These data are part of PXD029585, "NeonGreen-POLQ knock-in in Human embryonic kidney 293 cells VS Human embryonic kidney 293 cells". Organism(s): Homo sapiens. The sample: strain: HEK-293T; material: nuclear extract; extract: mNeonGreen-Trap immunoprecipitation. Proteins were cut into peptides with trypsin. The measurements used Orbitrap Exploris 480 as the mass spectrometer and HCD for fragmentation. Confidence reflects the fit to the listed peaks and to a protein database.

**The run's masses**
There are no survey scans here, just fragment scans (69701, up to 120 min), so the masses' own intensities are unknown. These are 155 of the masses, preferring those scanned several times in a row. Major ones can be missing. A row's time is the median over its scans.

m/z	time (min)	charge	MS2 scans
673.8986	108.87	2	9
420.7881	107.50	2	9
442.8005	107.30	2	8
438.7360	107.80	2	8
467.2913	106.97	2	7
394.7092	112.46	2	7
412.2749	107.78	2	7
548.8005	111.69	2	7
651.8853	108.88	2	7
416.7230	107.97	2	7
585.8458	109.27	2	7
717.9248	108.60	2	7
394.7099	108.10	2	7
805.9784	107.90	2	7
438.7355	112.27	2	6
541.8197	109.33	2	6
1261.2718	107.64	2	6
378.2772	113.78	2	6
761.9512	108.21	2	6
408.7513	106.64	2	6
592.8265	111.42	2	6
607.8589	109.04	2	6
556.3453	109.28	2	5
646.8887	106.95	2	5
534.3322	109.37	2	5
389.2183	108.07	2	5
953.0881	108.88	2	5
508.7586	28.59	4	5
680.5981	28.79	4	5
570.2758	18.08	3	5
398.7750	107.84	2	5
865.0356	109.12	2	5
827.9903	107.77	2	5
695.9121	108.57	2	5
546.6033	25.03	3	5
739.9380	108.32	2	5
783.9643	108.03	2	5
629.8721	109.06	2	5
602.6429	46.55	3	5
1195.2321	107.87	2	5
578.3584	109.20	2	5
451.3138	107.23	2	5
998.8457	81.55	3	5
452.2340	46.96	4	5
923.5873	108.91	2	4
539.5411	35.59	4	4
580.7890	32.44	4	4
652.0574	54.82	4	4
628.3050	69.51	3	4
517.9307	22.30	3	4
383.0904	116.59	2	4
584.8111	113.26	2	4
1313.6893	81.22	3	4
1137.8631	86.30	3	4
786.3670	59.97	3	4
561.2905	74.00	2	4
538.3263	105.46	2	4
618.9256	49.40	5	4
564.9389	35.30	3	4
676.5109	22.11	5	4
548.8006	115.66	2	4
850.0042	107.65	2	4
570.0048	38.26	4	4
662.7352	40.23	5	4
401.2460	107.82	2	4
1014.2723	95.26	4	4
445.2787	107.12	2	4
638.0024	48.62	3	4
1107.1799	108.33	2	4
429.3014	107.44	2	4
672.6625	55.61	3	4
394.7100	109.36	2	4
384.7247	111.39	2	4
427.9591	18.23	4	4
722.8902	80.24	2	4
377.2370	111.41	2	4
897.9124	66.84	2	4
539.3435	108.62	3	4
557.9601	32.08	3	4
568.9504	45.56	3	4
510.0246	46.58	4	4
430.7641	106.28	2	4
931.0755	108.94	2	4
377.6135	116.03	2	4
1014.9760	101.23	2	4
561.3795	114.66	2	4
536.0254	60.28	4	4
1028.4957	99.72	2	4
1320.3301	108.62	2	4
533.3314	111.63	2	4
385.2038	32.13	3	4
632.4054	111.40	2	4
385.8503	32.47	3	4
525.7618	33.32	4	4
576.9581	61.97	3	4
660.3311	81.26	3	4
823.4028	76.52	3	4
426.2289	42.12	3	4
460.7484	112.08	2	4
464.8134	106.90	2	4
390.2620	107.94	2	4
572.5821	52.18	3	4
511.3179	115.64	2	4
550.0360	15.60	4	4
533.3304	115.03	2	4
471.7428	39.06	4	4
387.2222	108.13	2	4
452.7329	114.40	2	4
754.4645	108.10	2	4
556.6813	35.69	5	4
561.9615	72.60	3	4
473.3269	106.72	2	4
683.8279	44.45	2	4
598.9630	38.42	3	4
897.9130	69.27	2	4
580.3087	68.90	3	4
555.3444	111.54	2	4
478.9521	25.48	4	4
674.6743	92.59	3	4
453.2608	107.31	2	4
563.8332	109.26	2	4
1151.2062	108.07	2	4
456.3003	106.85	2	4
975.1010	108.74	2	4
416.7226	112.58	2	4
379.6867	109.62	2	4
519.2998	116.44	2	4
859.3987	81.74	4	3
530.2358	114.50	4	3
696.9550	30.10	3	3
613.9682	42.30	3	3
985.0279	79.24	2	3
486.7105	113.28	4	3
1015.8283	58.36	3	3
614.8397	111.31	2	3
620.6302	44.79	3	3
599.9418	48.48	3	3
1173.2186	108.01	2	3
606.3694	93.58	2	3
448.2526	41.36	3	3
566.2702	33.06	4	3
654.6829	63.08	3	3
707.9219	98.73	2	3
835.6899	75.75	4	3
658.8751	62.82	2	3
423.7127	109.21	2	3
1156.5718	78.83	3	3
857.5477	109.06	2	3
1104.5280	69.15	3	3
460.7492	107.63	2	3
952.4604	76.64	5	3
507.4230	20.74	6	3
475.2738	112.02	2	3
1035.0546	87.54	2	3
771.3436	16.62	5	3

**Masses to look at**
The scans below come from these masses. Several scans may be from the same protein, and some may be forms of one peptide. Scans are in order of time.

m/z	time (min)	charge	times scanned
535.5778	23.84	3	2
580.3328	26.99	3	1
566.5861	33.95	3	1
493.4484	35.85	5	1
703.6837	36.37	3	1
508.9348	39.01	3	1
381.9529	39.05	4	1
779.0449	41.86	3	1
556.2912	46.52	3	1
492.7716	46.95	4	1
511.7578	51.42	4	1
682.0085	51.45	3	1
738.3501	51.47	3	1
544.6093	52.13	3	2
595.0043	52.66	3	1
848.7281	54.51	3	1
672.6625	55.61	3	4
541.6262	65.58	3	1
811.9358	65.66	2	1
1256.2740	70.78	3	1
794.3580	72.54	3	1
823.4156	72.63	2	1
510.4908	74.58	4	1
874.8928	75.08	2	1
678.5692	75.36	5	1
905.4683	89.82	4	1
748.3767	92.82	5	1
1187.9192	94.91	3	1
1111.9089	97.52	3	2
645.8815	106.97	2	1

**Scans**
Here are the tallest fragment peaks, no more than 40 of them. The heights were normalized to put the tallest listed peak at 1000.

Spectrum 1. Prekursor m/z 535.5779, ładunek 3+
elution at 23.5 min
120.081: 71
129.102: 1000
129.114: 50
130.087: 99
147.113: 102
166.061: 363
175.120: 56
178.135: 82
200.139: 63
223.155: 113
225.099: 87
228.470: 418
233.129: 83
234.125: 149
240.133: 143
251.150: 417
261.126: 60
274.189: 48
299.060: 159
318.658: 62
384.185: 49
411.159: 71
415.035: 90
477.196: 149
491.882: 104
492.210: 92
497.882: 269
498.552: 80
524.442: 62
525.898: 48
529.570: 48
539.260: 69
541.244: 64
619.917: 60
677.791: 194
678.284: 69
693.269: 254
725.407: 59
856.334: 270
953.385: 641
Peak identities:
  129.102 y1-18
  130.087 y1-17
  147.113 y1
  223.155 a2
  251.150 b2
  411.159 internal HSGE
  477.196 y8^2+
  497.882 y13^3+
  529.570 precursor-18^3+
  541.244 y9^2+
  677.791 y12^2+
  693.269 y6
  856.334 y7
  953.385 y8
Possible sequences: {"IHSGEKPYECPNCK": 0.90}

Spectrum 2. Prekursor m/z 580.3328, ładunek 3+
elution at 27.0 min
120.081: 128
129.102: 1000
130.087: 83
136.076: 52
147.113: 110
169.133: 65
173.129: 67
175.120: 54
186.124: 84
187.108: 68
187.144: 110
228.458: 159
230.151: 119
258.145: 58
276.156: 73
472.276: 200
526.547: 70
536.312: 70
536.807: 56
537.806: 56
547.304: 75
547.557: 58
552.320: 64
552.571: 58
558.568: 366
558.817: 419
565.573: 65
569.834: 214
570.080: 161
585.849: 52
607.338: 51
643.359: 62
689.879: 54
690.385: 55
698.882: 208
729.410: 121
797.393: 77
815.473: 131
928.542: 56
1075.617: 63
Peak identities:
  120.081 imm. F
  129.102 y1-18
  130.087 y1-17
  147.113 y1
  187.144 a2
  258.145 y2-18
  276.156 y2
  472.276 y4
  689.879 y12-18^2+
  690.385 y12-18^2+ isotope
  698.882 y12^2+
  928.542 y8
  1075.617 y9
Possible sequences: {"LTKPSHFTNIKPVEK": 0.90}

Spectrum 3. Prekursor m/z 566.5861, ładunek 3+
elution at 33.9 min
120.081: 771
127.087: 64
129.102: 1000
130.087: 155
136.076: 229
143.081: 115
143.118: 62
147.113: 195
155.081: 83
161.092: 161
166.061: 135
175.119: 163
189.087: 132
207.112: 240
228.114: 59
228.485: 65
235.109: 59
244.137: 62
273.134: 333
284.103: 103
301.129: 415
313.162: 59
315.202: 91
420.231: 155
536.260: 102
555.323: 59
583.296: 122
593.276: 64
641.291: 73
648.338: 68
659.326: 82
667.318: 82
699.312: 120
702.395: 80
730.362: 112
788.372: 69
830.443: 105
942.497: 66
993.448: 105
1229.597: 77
Peak identities:
  120.081 imm. F
  136.076 imm. Y
  175.119 y1
  273.134 a2
  301.129 b2
  536.260 y4-64
  593.276 y10^2+
  641.291 b5
  667.318 y12-64^2+
  699.312 y12^2+
  993.448 y9-64
Possible sequences: {"YHPDKGGDEVM[Oxidation]FMR": 0.60, "YHPDKGGDEVMFM[Oxidation]R": 0.30}
Same sequence; the site is what is uncertain.

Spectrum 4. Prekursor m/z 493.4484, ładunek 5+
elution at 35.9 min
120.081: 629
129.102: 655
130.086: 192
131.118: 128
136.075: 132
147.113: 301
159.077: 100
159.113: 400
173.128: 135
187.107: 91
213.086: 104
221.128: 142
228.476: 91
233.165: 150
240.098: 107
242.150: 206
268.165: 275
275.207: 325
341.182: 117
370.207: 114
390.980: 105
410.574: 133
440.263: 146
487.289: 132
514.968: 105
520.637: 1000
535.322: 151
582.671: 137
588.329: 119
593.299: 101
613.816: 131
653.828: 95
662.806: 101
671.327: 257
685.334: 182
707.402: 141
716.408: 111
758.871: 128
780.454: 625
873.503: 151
Peak identities:
  120.081 imm. F
  129.102 y1-18
  130.086 y1-17
  147.113 y1
  187.107 y3-17^2+
  242.150 b2
  275.207 y2
  341.182 internal PDK
  370.207 b3
  487.289 y4
  588.329 y5
  685.334 y12^2+
  758.871 y13^2+
Possible sequences: {"LQQESTFLFHGNKTEDTPDKK": 0.90}

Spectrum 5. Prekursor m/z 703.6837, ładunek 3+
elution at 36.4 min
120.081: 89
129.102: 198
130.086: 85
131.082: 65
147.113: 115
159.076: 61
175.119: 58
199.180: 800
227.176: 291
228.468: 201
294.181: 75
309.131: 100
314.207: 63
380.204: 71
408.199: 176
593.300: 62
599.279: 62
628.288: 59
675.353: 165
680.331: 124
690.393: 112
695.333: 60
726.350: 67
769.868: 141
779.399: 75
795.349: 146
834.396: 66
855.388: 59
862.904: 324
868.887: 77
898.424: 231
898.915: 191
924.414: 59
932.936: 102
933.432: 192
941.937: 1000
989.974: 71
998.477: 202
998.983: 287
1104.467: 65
Peak identities:
  120.081 imm. F
  129.102 y1-18
  130.086 y1-17
  131.082 internal SA-28
  147.113 y1
  159.076 internal SA
  199.180 a2
  227.176 b2
  294.181 y2
  314.207 b3
  593.300 y5
  599.279 y16^3+
  680.331 y6
  726.350 y12^2+
  769.868 y13^2+
  779.399 y7
  834.396 y14^2+
  862.904 y15^2+
  898.424 y16^2+
  932.936 y17-18^2+
  933.432 y17-17^2+
  941.937 y17^2+
  989.974 y18-17^2+
  998.477 y18^2+
  998.983 y18^2+ isotope
Possible sequences: {"ILSAGESSHRYEVSGQNFK": 0.99}

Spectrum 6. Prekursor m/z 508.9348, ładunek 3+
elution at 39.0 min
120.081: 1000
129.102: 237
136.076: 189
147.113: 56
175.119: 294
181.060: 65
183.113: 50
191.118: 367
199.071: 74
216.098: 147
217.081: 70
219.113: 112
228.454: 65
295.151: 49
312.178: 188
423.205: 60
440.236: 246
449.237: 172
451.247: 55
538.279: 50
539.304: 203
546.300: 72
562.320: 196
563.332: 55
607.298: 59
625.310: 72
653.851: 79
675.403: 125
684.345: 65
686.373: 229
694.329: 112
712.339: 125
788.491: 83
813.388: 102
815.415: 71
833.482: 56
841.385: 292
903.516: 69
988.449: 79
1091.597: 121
Peak identities:
  120.081 imm. F
  175.119 y1
  191.118 a2
  199.071 internal TD-18
  216.098 internal SQ
  217.081 internal TD
  219.113 b2
  295.151 y2-17
  312.178 y2
  449.237 y3
  546.300 y9^2+
  562.320 y4
  653.851 y11^2+
  675.403 y5
  788.491 y6
  903.516 y7
  1091.597 y9
Possible sequences: {"AFSQSTDLIIHHR": 0.99}

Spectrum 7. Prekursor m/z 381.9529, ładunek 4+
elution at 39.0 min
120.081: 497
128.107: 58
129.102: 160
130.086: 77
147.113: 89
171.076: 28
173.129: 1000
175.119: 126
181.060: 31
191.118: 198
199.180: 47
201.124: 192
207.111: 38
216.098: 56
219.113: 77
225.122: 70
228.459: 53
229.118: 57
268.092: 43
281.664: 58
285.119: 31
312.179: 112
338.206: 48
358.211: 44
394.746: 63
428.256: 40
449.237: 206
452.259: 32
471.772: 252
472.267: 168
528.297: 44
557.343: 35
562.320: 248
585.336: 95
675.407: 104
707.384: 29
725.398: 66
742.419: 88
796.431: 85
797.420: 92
The same neutral mass as scan 6, in a different charge state and at about the same time. Recurring here: that scan's b2, y1, y2, y3, y4 and y5.
Peak identities:
  120.081 imm. F
  175.119 y1
  191.118 a2
  219.113 b2
  225.122 y3^2+
  281.664 y4^2+
  312.179 y2
  338.206 y5^2+
  394.746 y6^2+
  449.237 y3
  452.259 y7^2+
  562.320 y4
  675.407 y5
Possible sequences: {"AFSQSTDLIIHHR": 0.99}

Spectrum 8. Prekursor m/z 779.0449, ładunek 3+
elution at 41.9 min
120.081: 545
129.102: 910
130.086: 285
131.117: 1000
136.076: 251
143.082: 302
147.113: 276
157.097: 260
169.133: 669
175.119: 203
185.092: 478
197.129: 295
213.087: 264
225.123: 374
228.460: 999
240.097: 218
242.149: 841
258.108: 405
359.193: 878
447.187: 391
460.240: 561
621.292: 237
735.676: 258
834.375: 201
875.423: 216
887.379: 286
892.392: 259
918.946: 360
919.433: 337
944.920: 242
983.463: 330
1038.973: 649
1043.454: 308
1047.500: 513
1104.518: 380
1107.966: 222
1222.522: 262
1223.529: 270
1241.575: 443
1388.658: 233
Compared with scan 4, the neutral mass is about 128.09 Da lighter. The peaks in common include that scan's b2 and y1. Shifted by that mass, divided by the ion's charge: that scan's y4 to 359.193 (y3 here), y5 to 460.240 (y4 here), y12^2+ to 621.292 (y11^2+ here).
Peak identities:
  120.081 imm. F
  129.102 y1-18
  130.086 y1-17
  147.113 y1
  185.092 internal PD-28
  213.087 internal PD
  225.123 b2-17
  240.097 internal QE-18
  242.149 b2
  258.108 internal QE
  359.193 y3
  460.240 y4
  621.292 y11^2+
  875.423 y15^2+
  918.946 y16^2+
  983.463 y17^2+
  1038.973 y18-17^2+
  1047.500 y9
  1104.518 y10
  1241.575 y11
Possible sequences: {"LQQESTFLFHGNKTEDTPDK": 0.99}

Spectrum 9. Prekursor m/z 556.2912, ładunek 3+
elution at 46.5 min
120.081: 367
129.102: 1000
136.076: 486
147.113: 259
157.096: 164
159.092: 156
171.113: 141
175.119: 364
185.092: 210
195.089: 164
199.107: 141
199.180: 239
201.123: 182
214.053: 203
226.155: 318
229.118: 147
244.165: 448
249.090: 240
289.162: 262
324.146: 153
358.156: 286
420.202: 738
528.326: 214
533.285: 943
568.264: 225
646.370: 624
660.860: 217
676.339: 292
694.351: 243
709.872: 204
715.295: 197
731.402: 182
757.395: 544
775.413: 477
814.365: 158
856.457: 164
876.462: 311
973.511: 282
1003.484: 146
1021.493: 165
Peak identities:
  171.113 internal PT-28
  175.119 y1
  195.089 internal GH
  199.107 internal PT
  289.162 y2
  420.202 y3
  533.285 y4
  646.370 y5
  676.339 b6-18
  694.351 b6
  757.395 y6-18
  775.413 y6
  876.462 y7
  973.511 y8
  1003.484 b9-18
  1021.493 b9
Possible sequences: {"EKGHLEPTELLMNR": 0.99}
Looks chimeric with: HWPFM[Oxidation]VVNDAGRPK (3+), giving y1 147.113, y2 244.165, b2 324.146, y5 528.326, b4 568.264, b6 814.365, y8 856.457

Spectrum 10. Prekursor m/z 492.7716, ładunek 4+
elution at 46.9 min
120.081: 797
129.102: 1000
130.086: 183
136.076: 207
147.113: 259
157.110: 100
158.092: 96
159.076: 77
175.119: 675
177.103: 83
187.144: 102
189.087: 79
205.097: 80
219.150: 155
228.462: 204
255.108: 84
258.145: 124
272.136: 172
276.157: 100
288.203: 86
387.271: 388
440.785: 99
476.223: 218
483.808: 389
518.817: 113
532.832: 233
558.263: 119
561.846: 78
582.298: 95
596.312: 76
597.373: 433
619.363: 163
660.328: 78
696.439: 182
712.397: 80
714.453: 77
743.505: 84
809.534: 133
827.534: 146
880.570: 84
Peak identities:
  129.102 y1-18
  130.086 y1-17
  147.113 y1
  258.145 y2-18
  276.157 y2
  440.785 y7^2+
  561.846 y9^2+
  619.363 y10^2+
  660.328 b6
  712.397 y12^2+
  743.505 y6
  880.570 y7
Possible sequences: {"VKTSEDADELHKILLEK": 0.99}
Looks chimeric with: RLIVDVIR (2+), giving y1 175.119, y2 288.203, y3 387.271, b5 597.373, b6 696.439, y6 714.453, y7 827.534

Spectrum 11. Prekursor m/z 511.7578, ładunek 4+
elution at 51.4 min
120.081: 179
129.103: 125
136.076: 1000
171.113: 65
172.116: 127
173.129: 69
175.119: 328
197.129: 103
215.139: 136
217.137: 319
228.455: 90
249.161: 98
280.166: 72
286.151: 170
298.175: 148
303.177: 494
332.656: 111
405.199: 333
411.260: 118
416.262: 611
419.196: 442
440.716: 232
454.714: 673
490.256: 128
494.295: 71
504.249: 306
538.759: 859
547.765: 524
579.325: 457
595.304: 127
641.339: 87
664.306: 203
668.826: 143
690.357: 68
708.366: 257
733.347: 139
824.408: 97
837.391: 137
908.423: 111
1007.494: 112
Peak identities:
  136.076 imm. Y
  171.113 internal AV
  175.119 y1
  215.139 a2
  286.151 y2-17
  303.177 y2
  416.262 y3
  419.196 b7^2+
  454.714 b8^2+
  504.249 b9^2+
  538.759 b10-18^2+
  547.765 b10^2+
  579.325 y4
  595.304 b11-18^2+
  668.826 b12^2+
  690.357 y5-18
  708.366 y5
  733.347 b13^2+
  837.391 b7
  908.423 b8
  1007.494 b9
Possible sequences: {"LEERDGHAVSIEEYLQR": 0.99}

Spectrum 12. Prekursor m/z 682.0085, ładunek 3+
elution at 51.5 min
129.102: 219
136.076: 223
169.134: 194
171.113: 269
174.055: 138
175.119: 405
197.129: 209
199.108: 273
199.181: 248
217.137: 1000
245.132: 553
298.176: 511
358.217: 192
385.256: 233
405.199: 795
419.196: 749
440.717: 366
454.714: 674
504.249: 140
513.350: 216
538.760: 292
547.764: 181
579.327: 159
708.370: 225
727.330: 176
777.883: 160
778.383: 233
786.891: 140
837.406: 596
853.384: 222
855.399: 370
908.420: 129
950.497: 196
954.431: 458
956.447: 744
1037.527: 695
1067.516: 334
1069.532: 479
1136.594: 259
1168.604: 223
The same neutral mass as scan 11, at another charge and at about the same time. The peaks in common include scan 11's b7^2+, b8, b8^2+, b9^2+, b10^2+, y1, y4 and y5.
Peak identities:
  136.076 imm. Y
  175.119 y1
  419.196 b7^2+
  454.714 b8^2+
  504.249 b9^2+
  538.760 b10-18^2+
  547.764 b10^2+
  579.327 y4
  708.370 y5
  837.406 y6
  908.420 b8
  950.497 y7
  1037.527 y8
  1136.594 y9
Possible sequences: {"LEERDGHAVSIEEYLQR": 0.99}

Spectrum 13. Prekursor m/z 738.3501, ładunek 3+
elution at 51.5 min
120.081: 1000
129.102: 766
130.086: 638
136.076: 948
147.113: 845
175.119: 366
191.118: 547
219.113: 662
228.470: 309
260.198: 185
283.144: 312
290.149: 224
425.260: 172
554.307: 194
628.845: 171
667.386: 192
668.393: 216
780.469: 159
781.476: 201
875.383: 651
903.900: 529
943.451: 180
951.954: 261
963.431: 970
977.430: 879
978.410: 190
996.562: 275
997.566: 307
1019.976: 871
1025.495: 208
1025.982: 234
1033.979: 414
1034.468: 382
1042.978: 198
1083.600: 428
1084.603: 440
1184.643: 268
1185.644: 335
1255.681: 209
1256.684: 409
Peak identities:
  120.081 imm. F
  129.102 y1-18
  130.086 y1-17
  136.076 imm. Y
  147.113 y1
  260.198 y2
  283.144 a2
  875.383 b13^2+
  903.900 b14^2+
  943.451 y15-17^2+
  951.954 y15^2+
  977.430 b15^2+
  1025.495 y16^2+
  1033.979 b16^2+
Possible sequences: {"YFNNERYEAQRYDGFLK": 0.90}
Looks chimeric with: AFATSSQLIEHIR (2+), giving y1 175.119, b2 219.113, b3 290.149, y3 425.260, y4 554.307, y5 667.386, y6 780.469

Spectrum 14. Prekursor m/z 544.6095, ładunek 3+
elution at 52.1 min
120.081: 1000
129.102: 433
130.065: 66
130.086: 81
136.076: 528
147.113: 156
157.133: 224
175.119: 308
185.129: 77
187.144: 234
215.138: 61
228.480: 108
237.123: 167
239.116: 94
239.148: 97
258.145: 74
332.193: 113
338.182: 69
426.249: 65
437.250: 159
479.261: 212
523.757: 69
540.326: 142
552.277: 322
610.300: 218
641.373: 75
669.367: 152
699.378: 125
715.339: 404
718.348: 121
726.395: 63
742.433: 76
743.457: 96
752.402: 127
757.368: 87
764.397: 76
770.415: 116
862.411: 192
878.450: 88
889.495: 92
Peak identities:
  120.081 b2-17^2+
  136.076 imm. Y
  175.119 y1
  239.148 b2-17
  338.182 y2
  437.250 y3
  540.326 b5
  552.277 y4
  641.373 a6
  669.367 b6
  715.339 y5
  752.402 b7-18
  770.415 b7
  862.411 y6
Possible sequences: {"VRVGQETFYDVYR": 0.99}
Looks chimeric with: AITHLNNNFMFGQK (3+), giving y1 147.113, b2 185.129, y3 332.193, y4 479.261, y5 610.300, y6 757.368, b8 878.450

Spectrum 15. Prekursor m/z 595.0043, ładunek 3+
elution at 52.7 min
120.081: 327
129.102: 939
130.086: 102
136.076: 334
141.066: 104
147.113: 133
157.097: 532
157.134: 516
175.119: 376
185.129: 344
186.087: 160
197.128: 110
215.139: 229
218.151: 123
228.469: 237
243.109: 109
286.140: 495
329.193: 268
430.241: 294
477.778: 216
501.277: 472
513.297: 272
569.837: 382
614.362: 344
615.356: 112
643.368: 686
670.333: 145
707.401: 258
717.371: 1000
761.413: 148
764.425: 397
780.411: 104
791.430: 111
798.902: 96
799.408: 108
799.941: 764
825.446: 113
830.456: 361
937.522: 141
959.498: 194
Peak identities:
  120.081 imm. F
  157.134 a2
  175.119 y1
  185.129 b2
  186.087 internal AN
  197.128 internal VP
  243.109 internal NQ
  329.193 y3-18
  430.241 y4-18
  477.778 y9^2+
  513.297 y10^2+
  569.837 y11^2+
  643.368 y12^2+
  707.401 y13^2+
  764.425 y14^2+
  791.430 y15-17^2+
  799.941 y15^2+
  937.522 y9-17
Possible sequences: {"ALANQFLAPGRVPTTAR": 0.99}

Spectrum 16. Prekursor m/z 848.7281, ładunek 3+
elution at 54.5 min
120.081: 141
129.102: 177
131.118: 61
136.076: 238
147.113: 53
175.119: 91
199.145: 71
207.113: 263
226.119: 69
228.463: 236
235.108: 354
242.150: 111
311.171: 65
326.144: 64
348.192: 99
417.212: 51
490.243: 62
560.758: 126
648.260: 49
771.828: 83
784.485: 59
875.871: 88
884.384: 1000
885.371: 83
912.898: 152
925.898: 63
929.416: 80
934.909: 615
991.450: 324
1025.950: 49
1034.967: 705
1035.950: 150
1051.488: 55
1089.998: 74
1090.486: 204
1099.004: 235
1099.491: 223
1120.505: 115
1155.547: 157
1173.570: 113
Peak identities:
  136.076 imm. Y
  175.119 y1
  207.113 a2
  226.119 internal PQ
  235.108 b2
  242.150 internal LQ
  348.192 b3
  490.243 y4
  560.758 y9^2+
  648.260 internal PQGYSD
  771.828 y13^2+
  875.871 y15-17^2+
  884.384 y15^2+
  925.898 y16-18^2+
  934.909 y16^2+
  991.450 y17^2+
  1034.967 y18^2+
  1089.998 y19-18^2+
  1090.486 y19-17^2+
  1099.004 y19^2+
  1120.505 y9
  1155.547 y20^2+
Possible sequences: {"AYLQSITPQGYSDSEERESMPR": 0.90}

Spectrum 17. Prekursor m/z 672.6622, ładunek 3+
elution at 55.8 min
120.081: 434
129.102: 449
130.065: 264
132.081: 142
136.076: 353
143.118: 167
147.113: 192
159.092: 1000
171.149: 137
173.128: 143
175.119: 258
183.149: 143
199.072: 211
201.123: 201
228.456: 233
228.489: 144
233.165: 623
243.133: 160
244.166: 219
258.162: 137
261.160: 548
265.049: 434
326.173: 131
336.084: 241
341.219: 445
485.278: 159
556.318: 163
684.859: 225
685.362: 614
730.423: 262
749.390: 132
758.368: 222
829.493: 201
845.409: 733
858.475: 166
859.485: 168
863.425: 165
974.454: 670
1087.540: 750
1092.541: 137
Peak identities:
  129.102 y1-18
  136.076 imm. Y
  147.113 y1
  244.166 y2
  265.049 b2
  336.084 b3
  341.219 y3
  684.859 y12^2+
  858.475 y7
  859.485 y7 isotope
Possible sequences: {"C[Dioxidation]EALAGAPLDNAPKEYPPK": 0.40, "another sequence or form": 0.60}

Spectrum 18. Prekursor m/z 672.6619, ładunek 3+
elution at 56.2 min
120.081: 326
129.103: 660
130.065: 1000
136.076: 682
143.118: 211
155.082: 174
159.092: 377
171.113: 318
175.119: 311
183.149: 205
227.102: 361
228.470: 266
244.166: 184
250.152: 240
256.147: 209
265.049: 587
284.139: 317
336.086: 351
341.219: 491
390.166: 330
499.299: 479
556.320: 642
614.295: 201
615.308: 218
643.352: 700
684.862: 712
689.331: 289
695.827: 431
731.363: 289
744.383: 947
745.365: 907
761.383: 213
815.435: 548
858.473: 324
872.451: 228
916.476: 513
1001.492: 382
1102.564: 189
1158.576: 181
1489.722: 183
Peak identities:
  129.103 y1-18
  136.076 imm. Y
  171.113 y3^2+
  244.166 y2
  265.049 b2
  336.086 b3
  341.219 y3
  390.166 internal EYP
  684.862 y12^2+
  858.473 y7
  1158.576 y10
Possible sequences: {"C[Dioxidation]EALAGAPLDNAPKEYPPK": 0.40, "another sequence or form": 0.60}

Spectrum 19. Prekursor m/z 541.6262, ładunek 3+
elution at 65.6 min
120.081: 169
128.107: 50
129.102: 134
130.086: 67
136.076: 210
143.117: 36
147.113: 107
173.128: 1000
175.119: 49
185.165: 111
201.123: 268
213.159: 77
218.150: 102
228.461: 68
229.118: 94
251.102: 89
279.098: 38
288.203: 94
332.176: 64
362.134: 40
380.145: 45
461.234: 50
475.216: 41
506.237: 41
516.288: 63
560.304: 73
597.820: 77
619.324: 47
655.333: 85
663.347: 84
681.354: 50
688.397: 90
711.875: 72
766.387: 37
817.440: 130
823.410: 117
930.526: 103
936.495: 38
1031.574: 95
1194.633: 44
Peak identities:
  129.102 y1-18
  130.086 y1-17
  136.076 imm. Y
  147.113 y1
  173.128 a2
  201.123 b2
  218.150 y2
  229.118 internal ID
  251.102 internal DY-28
  279.098 internal DY
  362.134 internal DYT-18
  380.145 internal DYT
  461.234 y4
  516.288 y9^2+
  560.304 y5
  597.820 y10^2+
  655.333 y11^2+
  688.397 y6
  711.875 y12^2+
  817.440 y7
  930.526 y8
  1031.574 y9
  1194.633 y10
Possible sequences: {"SIIDYTLEKVNEAK": 0.99}

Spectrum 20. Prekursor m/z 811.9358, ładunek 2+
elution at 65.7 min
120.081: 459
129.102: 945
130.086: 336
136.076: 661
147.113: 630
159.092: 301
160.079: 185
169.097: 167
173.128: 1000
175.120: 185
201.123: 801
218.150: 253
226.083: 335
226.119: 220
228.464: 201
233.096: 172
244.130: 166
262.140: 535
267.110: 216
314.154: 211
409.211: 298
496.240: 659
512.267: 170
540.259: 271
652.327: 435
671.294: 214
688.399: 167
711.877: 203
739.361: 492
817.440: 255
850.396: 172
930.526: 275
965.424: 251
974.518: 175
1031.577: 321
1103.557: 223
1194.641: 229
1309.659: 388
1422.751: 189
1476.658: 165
The same neutral mass as scan 19, at another charge and at about the same time. The peaks in common include that scan's y1, y2, y6, y7, y8, y9, y10 and y12^2+.
Peak identities:
  129.102 y1-18
  130.086 y1-17
  136.076 imm. Y
  147.113 y1
  173.128 a2
  201.123 b2
  218.150 y2
  688.399 y6
  711.877 y12^2+
  817.440 y7
  930.526 y8
  1031.577 y9
  1194.641 y10
  1309.659 y11
  1422.751 y12
Possible sequences: {"SIIDYTLEKVNEAK": 0.99}
Looks chimeric with: MTVAHMWFDNQIHEADTTENQSGVSFDK (4+), giving b2 233.096, y2 262.140, y3 409.211, y4 496.240, b5 540.259, y6 652.327, y7 739.361

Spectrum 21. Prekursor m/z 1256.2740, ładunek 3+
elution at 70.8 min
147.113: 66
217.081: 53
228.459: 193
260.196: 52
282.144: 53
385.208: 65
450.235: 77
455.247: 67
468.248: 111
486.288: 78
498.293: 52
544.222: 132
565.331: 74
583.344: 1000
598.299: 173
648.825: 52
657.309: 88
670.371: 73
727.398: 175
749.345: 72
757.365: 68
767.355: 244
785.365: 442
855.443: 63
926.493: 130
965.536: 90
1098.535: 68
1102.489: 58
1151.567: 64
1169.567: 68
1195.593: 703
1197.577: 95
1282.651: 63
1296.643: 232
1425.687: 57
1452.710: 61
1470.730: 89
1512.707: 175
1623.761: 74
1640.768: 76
Peak identities:
  147.113 y1
  217.081 b2
  260.196 y2
  282.144 internal PPS
  385.208 internal SVPT
  468.248 internal PPSSV
  486.288 y4
  498.293 internal PTSVI
  544.222 internal PSTEE
  565.331 y5-18
  583.344 y5
  598.299 y12^2+
  648.825 y13^2+
  657.309 internal PSTEEI
  670.371 y6
  727.398 y7
  767.355 b8-18
  785.365 b8
  926.493 y9
  1098.535 y11
  1151.567 b12-18
  1169.567 b12
  1195.593 y12
  1282.651 b13
  1296.643 y13
  1425.687 y14
  1452.710 b15-18
  1470.730 b15
  1512.707 y15
  1623.761 y16-17
  1640.768 y16
Possible sequences: {"TDTPPSSVPTSVISTPSTEEIQSETPGDAQGSPPELK": 0.99}

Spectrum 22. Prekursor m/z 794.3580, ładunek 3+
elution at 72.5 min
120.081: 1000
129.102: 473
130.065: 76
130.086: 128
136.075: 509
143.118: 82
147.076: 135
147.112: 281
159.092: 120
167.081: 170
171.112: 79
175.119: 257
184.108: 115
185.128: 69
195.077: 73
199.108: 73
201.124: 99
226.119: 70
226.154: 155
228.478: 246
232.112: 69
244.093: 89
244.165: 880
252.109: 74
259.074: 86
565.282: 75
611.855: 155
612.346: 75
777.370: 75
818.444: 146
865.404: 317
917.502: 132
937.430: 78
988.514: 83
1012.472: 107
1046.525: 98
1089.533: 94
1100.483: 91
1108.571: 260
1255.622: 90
Peak identities:
  120.081 imm. F
  129.102 y1-18
  130.086 y1-17
  147.112 y1
  226.154 y2-18
  244.165 y2
  259.074 b2-17
  1108.571 y9
  1255.622 y10
Possible sequences: {"QM[Oxidation]FGNADMNTFPTFKFEDPK": 0.50, "QMFGNADM[Oxidation]NTFPTFKFEDPK": 0.10, "another sequence or form": 0.40}
Same sequence; the site is what is uncertain.

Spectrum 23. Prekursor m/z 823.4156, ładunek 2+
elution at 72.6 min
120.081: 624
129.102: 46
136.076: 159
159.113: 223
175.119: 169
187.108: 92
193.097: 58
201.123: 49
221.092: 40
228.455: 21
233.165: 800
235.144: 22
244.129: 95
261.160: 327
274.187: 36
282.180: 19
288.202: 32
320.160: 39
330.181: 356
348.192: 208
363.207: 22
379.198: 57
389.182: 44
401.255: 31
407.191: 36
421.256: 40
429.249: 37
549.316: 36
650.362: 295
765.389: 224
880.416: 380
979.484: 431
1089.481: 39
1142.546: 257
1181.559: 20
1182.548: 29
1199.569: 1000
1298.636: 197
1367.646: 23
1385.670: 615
Peak identities:
  120.081 imm. F
  136.076 imm. Y
  159.113 internal SV-28
  175.119 y1
  187.108 internal SV
  193.097 internal GY-28
  201.123 internal IS
  221.092 internal GY
  233.165 a2
  244.129 internal SVG
  261.160 b2
  274.187 y2
  320.160 internal VGY
  330.181 b3-18
  348.192 b3
  407.191 internal SVGY
  421.256 y3
  429.249 b4-18
  549.316 y4
  650.362 y5
  765.389 y6
  880.416 y7
  979.484 y8
  1142.546 y9
  1181.559 y10-18
  1182.548 y10-17
  1199.569 y10
  1298.636 y11
  1385.670 y12
Possible sequences: {"FISVGYVDDTQFVR": 0.99}

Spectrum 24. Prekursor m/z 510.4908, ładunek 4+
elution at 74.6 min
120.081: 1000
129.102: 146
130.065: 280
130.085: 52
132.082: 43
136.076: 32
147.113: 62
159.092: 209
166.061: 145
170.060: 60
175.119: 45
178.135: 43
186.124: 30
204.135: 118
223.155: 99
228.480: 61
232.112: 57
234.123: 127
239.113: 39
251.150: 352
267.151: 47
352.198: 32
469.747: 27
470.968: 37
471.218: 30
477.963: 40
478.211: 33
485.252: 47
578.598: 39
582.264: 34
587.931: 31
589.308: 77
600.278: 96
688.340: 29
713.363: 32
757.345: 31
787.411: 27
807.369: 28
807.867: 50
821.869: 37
Peak identities: none made
Possible sequences: no peptide assigned

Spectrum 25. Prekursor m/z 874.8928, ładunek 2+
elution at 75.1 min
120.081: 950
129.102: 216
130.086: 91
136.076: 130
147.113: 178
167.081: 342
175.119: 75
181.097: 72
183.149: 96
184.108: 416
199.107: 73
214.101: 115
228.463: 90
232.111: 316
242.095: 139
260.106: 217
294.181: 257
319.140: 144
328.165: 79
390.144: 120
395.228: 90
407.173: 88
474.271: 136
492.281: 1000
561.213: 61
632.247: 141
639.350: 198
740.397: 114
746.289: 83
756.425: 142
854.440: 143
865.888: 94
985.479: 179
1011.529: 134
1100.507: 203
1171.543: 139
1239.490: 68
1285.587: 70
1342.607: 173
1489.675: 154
Peak identities:
  120.081 imm. F
  129.102 y1-18
  130.086 y1-17
  147.113 y1
  181.097 internal PT-18
  199.107 internal PT
  232.111 a2
  242.095 b2-18
  260.106 b2
  294.181 y2
  319.140 internal FGN
  390.144 b3-17
  395.228 y3
  407.173 b3
  474.271 y4-18
  492.281 y4
  561.213 b5-17
  632.247 b6-17
  639.350 y5
  740.397 y6
  746.289 b7-18
  854.440 y7
  865.888 precursor-18^2+
  985.479 y8
  1100.507 y9
  1171.543 y10
  1239.490 b11-18
  1285.587 y11
  1342.607 y12
  1489.675 y13
Possible sequences: {"QMFGNADMNTFPTFK": 0.99}

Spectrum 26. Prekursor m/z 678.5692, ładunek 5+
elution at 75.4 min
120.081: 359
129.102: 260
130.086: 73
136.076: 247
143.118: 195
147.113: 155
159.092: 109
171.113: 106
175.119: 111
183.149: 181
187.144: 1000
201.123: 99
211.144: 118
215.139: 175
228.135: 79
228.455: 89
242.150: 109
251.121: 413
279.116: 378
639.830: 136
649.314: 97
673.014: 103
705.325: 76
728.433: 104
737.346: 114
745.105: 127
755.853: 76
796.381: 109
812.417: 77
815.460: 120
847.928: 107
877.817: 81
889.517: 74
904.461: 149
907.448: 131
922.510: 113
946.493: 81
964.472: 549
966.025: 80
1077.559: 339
Peak identities:
  120.081 imm. F
  175.119 y1
  201.123 b2
  639.830 y10^2+
  877.817 y22^3+
Possible sequences: {"LSQMAVQGLQQFKSPLLQLPHIEEDNLRR": 0.60, "another sequence or form": 0.40}

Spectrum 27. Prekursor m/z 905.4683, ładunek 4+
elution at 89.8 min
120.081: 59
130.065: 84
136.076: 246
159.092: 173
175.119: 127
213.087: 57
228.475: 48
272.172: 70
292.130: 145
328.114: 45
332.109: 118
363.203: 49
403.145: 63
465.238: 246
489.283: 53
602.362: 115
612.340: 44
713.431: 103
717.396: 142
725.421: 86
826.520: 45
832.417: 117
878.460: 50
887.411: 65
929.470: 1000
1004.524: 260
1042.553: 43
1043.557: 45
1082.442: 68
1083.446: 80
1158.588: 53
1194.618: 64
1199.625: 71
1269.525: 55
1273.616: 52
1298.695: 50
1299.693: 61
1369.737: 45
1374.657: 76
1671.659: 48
Peak identities:
  175.119 y1
  713.431 y6
  725.421 b7
  826.520 y7
  1004.524 y19^2+
  1199.625 y10
  1298.695 y11
  1299.693 y11 isotope
  1369.737 y12
Possible sequences: {"IQDVGLVPMGGVMSGAVPAAAAQEAVEEDIPIAKER": 0.60, "another sequence or form": 0.40}

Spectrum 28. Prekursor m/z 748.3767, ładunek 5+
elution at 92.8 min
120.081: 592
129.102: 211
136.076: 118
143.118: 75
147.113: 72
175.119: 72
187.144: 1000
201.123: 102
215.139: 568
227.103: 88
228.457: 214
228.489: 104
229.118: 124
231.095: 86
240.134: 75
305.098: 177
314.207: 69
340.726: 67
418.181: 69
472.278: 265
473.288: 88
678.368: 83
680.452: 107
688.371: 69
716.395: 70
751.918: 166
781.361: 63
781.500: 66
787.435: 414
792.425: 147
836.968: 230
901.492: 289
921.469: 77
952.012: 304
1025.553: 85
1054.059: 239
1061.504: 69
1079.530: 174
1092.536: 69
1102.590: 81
Peak identities: none made
Possible sequences: unidentified

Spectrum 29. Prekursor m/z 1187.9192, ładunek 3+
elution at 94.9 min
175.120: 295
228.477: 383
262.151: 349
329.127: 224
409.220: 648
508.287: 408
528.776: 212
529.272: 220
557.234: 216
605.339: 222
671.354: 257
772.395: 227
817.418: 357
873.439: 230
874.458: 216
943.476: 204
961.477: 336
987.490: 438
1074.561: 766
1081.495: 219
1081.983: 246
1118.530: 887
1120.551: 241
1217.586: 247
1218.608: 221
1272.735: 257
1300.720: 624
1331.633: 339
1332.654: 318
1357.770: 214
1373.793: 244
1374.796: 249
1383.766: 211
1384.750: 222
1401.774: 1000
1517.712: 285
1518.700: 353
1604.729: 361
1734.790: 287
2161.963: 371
Peak identities:
  175.120 y1
  262.151 y2
  329.127 internal PAGC
  409.220 y3
  508.287 y4
  528.776 b10-18^2+
  529.272 b10-17^2+
  605.339 b5
  671.354 y5
  772.395 y6
  817.418 b7
  873.439 y7
  874.458 b8
  943.476 b9-18
  961.477 b9
  987.490 y8
  1074.561 b10
  1118.530 y9
  1217.586 y10
  1272.735 a12
  1300.720 b12
  1331.633 y11
  1383.766 b13-18
  1384.750 b13-17
  1401.774 b13
  1517.712 y13
  1518.700 b29-18^2+
  1604.729 y14
Possible sequences: {"RLSFTPDGSLLLTPAGCVESGENVMNTTYVFSR": 0.99}

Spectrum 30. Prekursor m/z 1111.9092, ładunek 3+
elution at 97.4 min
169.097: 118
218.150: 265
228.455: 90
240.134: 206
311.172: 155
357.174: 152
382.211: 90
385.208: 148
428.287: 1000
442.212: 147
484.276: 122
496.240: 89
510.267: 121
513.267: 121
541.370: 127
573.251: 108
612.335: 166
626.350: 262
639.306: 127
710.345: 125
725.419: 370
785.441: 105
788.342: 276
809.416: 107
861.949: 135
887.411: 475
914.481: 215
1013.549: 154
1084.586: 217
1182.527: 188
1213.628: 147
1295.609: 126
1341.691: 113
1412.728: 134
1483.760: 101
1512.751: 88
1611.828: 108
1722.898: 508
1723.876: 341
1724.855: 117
Peak identities:
  169.097 internal PA
  218.150 y2
  240.134 internal PAA
  311.172 internal PAAA
  357.174 b3
  382.211 internal PAAAA
  385.208 internal DVGL
  428.287 y4
  442.212 internal PMGGV
  496.240 b5-17
  510.267 internal PAAAAQ
  513.267 b5
  541.370 y5
  573.251 internal PMGGVM
  626.350 b6
  725.419 b7
  785.441 y7
  861.949 y17^2+
  914.481 y8
  1013.549 y9
  1084.586 y10
  1213.628 y11
  1341.691 y12
  1412.728 y13
  1483.760 y14
  1512.751 b16
  1611.828 b17
  1722.898 y17
Possible sequences: {"IQDVGLVPMGGVMSGAVPAAAAQEAVEEDIPIAK": 0.99}

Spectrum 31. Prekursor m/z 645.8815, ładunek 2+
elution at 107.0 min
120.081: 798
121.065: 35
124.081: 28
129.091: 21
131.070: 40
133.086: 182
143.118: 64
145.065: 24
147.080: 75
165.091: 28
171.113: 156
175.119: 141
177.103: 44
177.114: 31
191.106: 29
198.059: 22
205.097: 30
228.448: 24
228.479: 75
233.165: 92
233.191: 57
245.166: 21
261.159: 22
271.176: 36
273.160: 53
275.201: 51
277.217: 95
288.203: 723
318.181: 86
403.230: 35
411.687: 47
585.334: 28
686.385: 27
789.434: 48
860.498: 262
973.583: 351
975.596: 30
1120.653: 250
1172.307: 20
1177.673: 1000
Peak identities: none made
Possible sequences: unknown

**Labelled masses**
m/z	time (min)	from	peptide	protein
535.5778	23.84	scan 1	IHSGEKPYECPNCK	ZEB2 (or a close relative)
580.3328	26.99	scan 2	LTKPSHFTNIKPVEK	ZEB2
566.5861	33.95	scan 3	YHPDKGGDEVM[Oxidation]FMR (site uncertain)	SEC63
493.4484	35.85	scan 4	LQQESTFLFHGNKTEDTPDKK	NUP50
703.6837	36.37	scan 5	ILSAGESSHRYEVSGQNFK	ZNF594
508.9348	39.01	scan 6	AFSQSTDLIIHHR	ZNF594
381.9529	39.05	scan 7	AFSQSTDLIIHHR	ZNF594
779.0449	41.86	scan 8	LQQESTFLFHGNKTEDTPDK	NUP50
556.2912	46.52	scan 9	EKGHLEPTELLMNR	ZEB2
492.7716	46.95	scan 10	VKTSEDADELHKILLEK	NUP50
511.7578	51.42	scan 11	LEERDGHAVSIEEYLQR	ZEB2
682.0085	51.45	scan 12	LEERDGHAVSIEEYLQR	ZEB2
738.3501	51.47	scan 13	YFNNERYEAQRYDGFLK	ABCB7
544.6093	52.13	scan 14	VRVGQETFYDVYR	UQCC5
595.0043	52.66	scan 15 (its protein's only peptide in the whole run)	ALANQFLAPGRVPTTAR	USE1 (rests on one peptide)
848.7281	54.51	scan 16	AYLQSITPQGYSDSEERESMPR	ZEB2
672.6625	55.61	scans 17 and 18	C[Dioxidation]EALAGAPLDNAPKEYPPK (only a guess)	MRPL12, if the peptide is right
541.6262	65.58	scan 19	SIIDYTLEKVNEAK	ZEB2
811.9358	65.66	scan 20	SIIDYTLEKVNEAK	ZEB2
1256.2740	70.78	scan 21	TDTPPSSVPTSVISTPSTEEIQSETPGDAQGSPPELK	CHAF1B
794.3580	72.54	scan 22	QM[Oxidation]FGNADMNTFPTFKFEDPK (uncertain)	ATP5PF, if the peptide is right
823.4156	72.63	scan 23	FISVGYVDDTQFVR	HLA-B (or a close relative)
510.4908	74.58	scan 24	unknown	-
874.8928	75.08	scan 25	QMFGNADMNTFPTFK	ATP5PF
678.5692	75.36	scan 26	LSQMAVQGLQQFKSPLLQLPHIEEDNLRR (uncertain)	SEC63, if the peptide is right
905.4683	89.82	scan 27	IQDVGLVPMGGVMSGAVPAAAAQEAVEEDIPIAKER (uncertain)	MRPL12, if the peptide is right
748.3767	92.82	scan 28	unknown	-
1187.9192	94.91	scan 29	RLSFTPDGSLLLTPAGCVESGENVMNTTYVFSR	CHAF1B
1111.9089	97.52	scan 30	IQDVGLVPMGGVMSGAVPAAAAQEAVEEDIPIAK	MRPL12
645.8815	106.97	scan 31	unknown	-

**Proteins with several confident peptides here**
- Scans 1, 2, 9, 11, 12, 16, 19 and 20: 6 peptides of Zinc finger E-box-binding homeobox 2 (ZEB2, O60315). These scans cover residues 153-169, 303-316, 524-537, 760-774 and 1097-1132 of its 1214 residues. 1 of the peptides could also come from a close relative.
- Scans 4, 8 and 10: 3 peptides of Nuclear pore complex protein Nup50 (NUP50, Q9UKX7). These scans cover residues 230-250 and 449-465 of its 468 residues.
- Scans 5, 6 and 7: 2 peptides of Zinc finger protein 594 (ZNF594, Q96JF6). These scans cover residues 91-109 and 247-259 of its 807 residues.
- Scans 21 and 29: 2 peptides of Chromatin assembly factor 1 subunit B (CHAF1B, Q13112). These scans cover residues 239-271 and 507-543 of its 559 residues.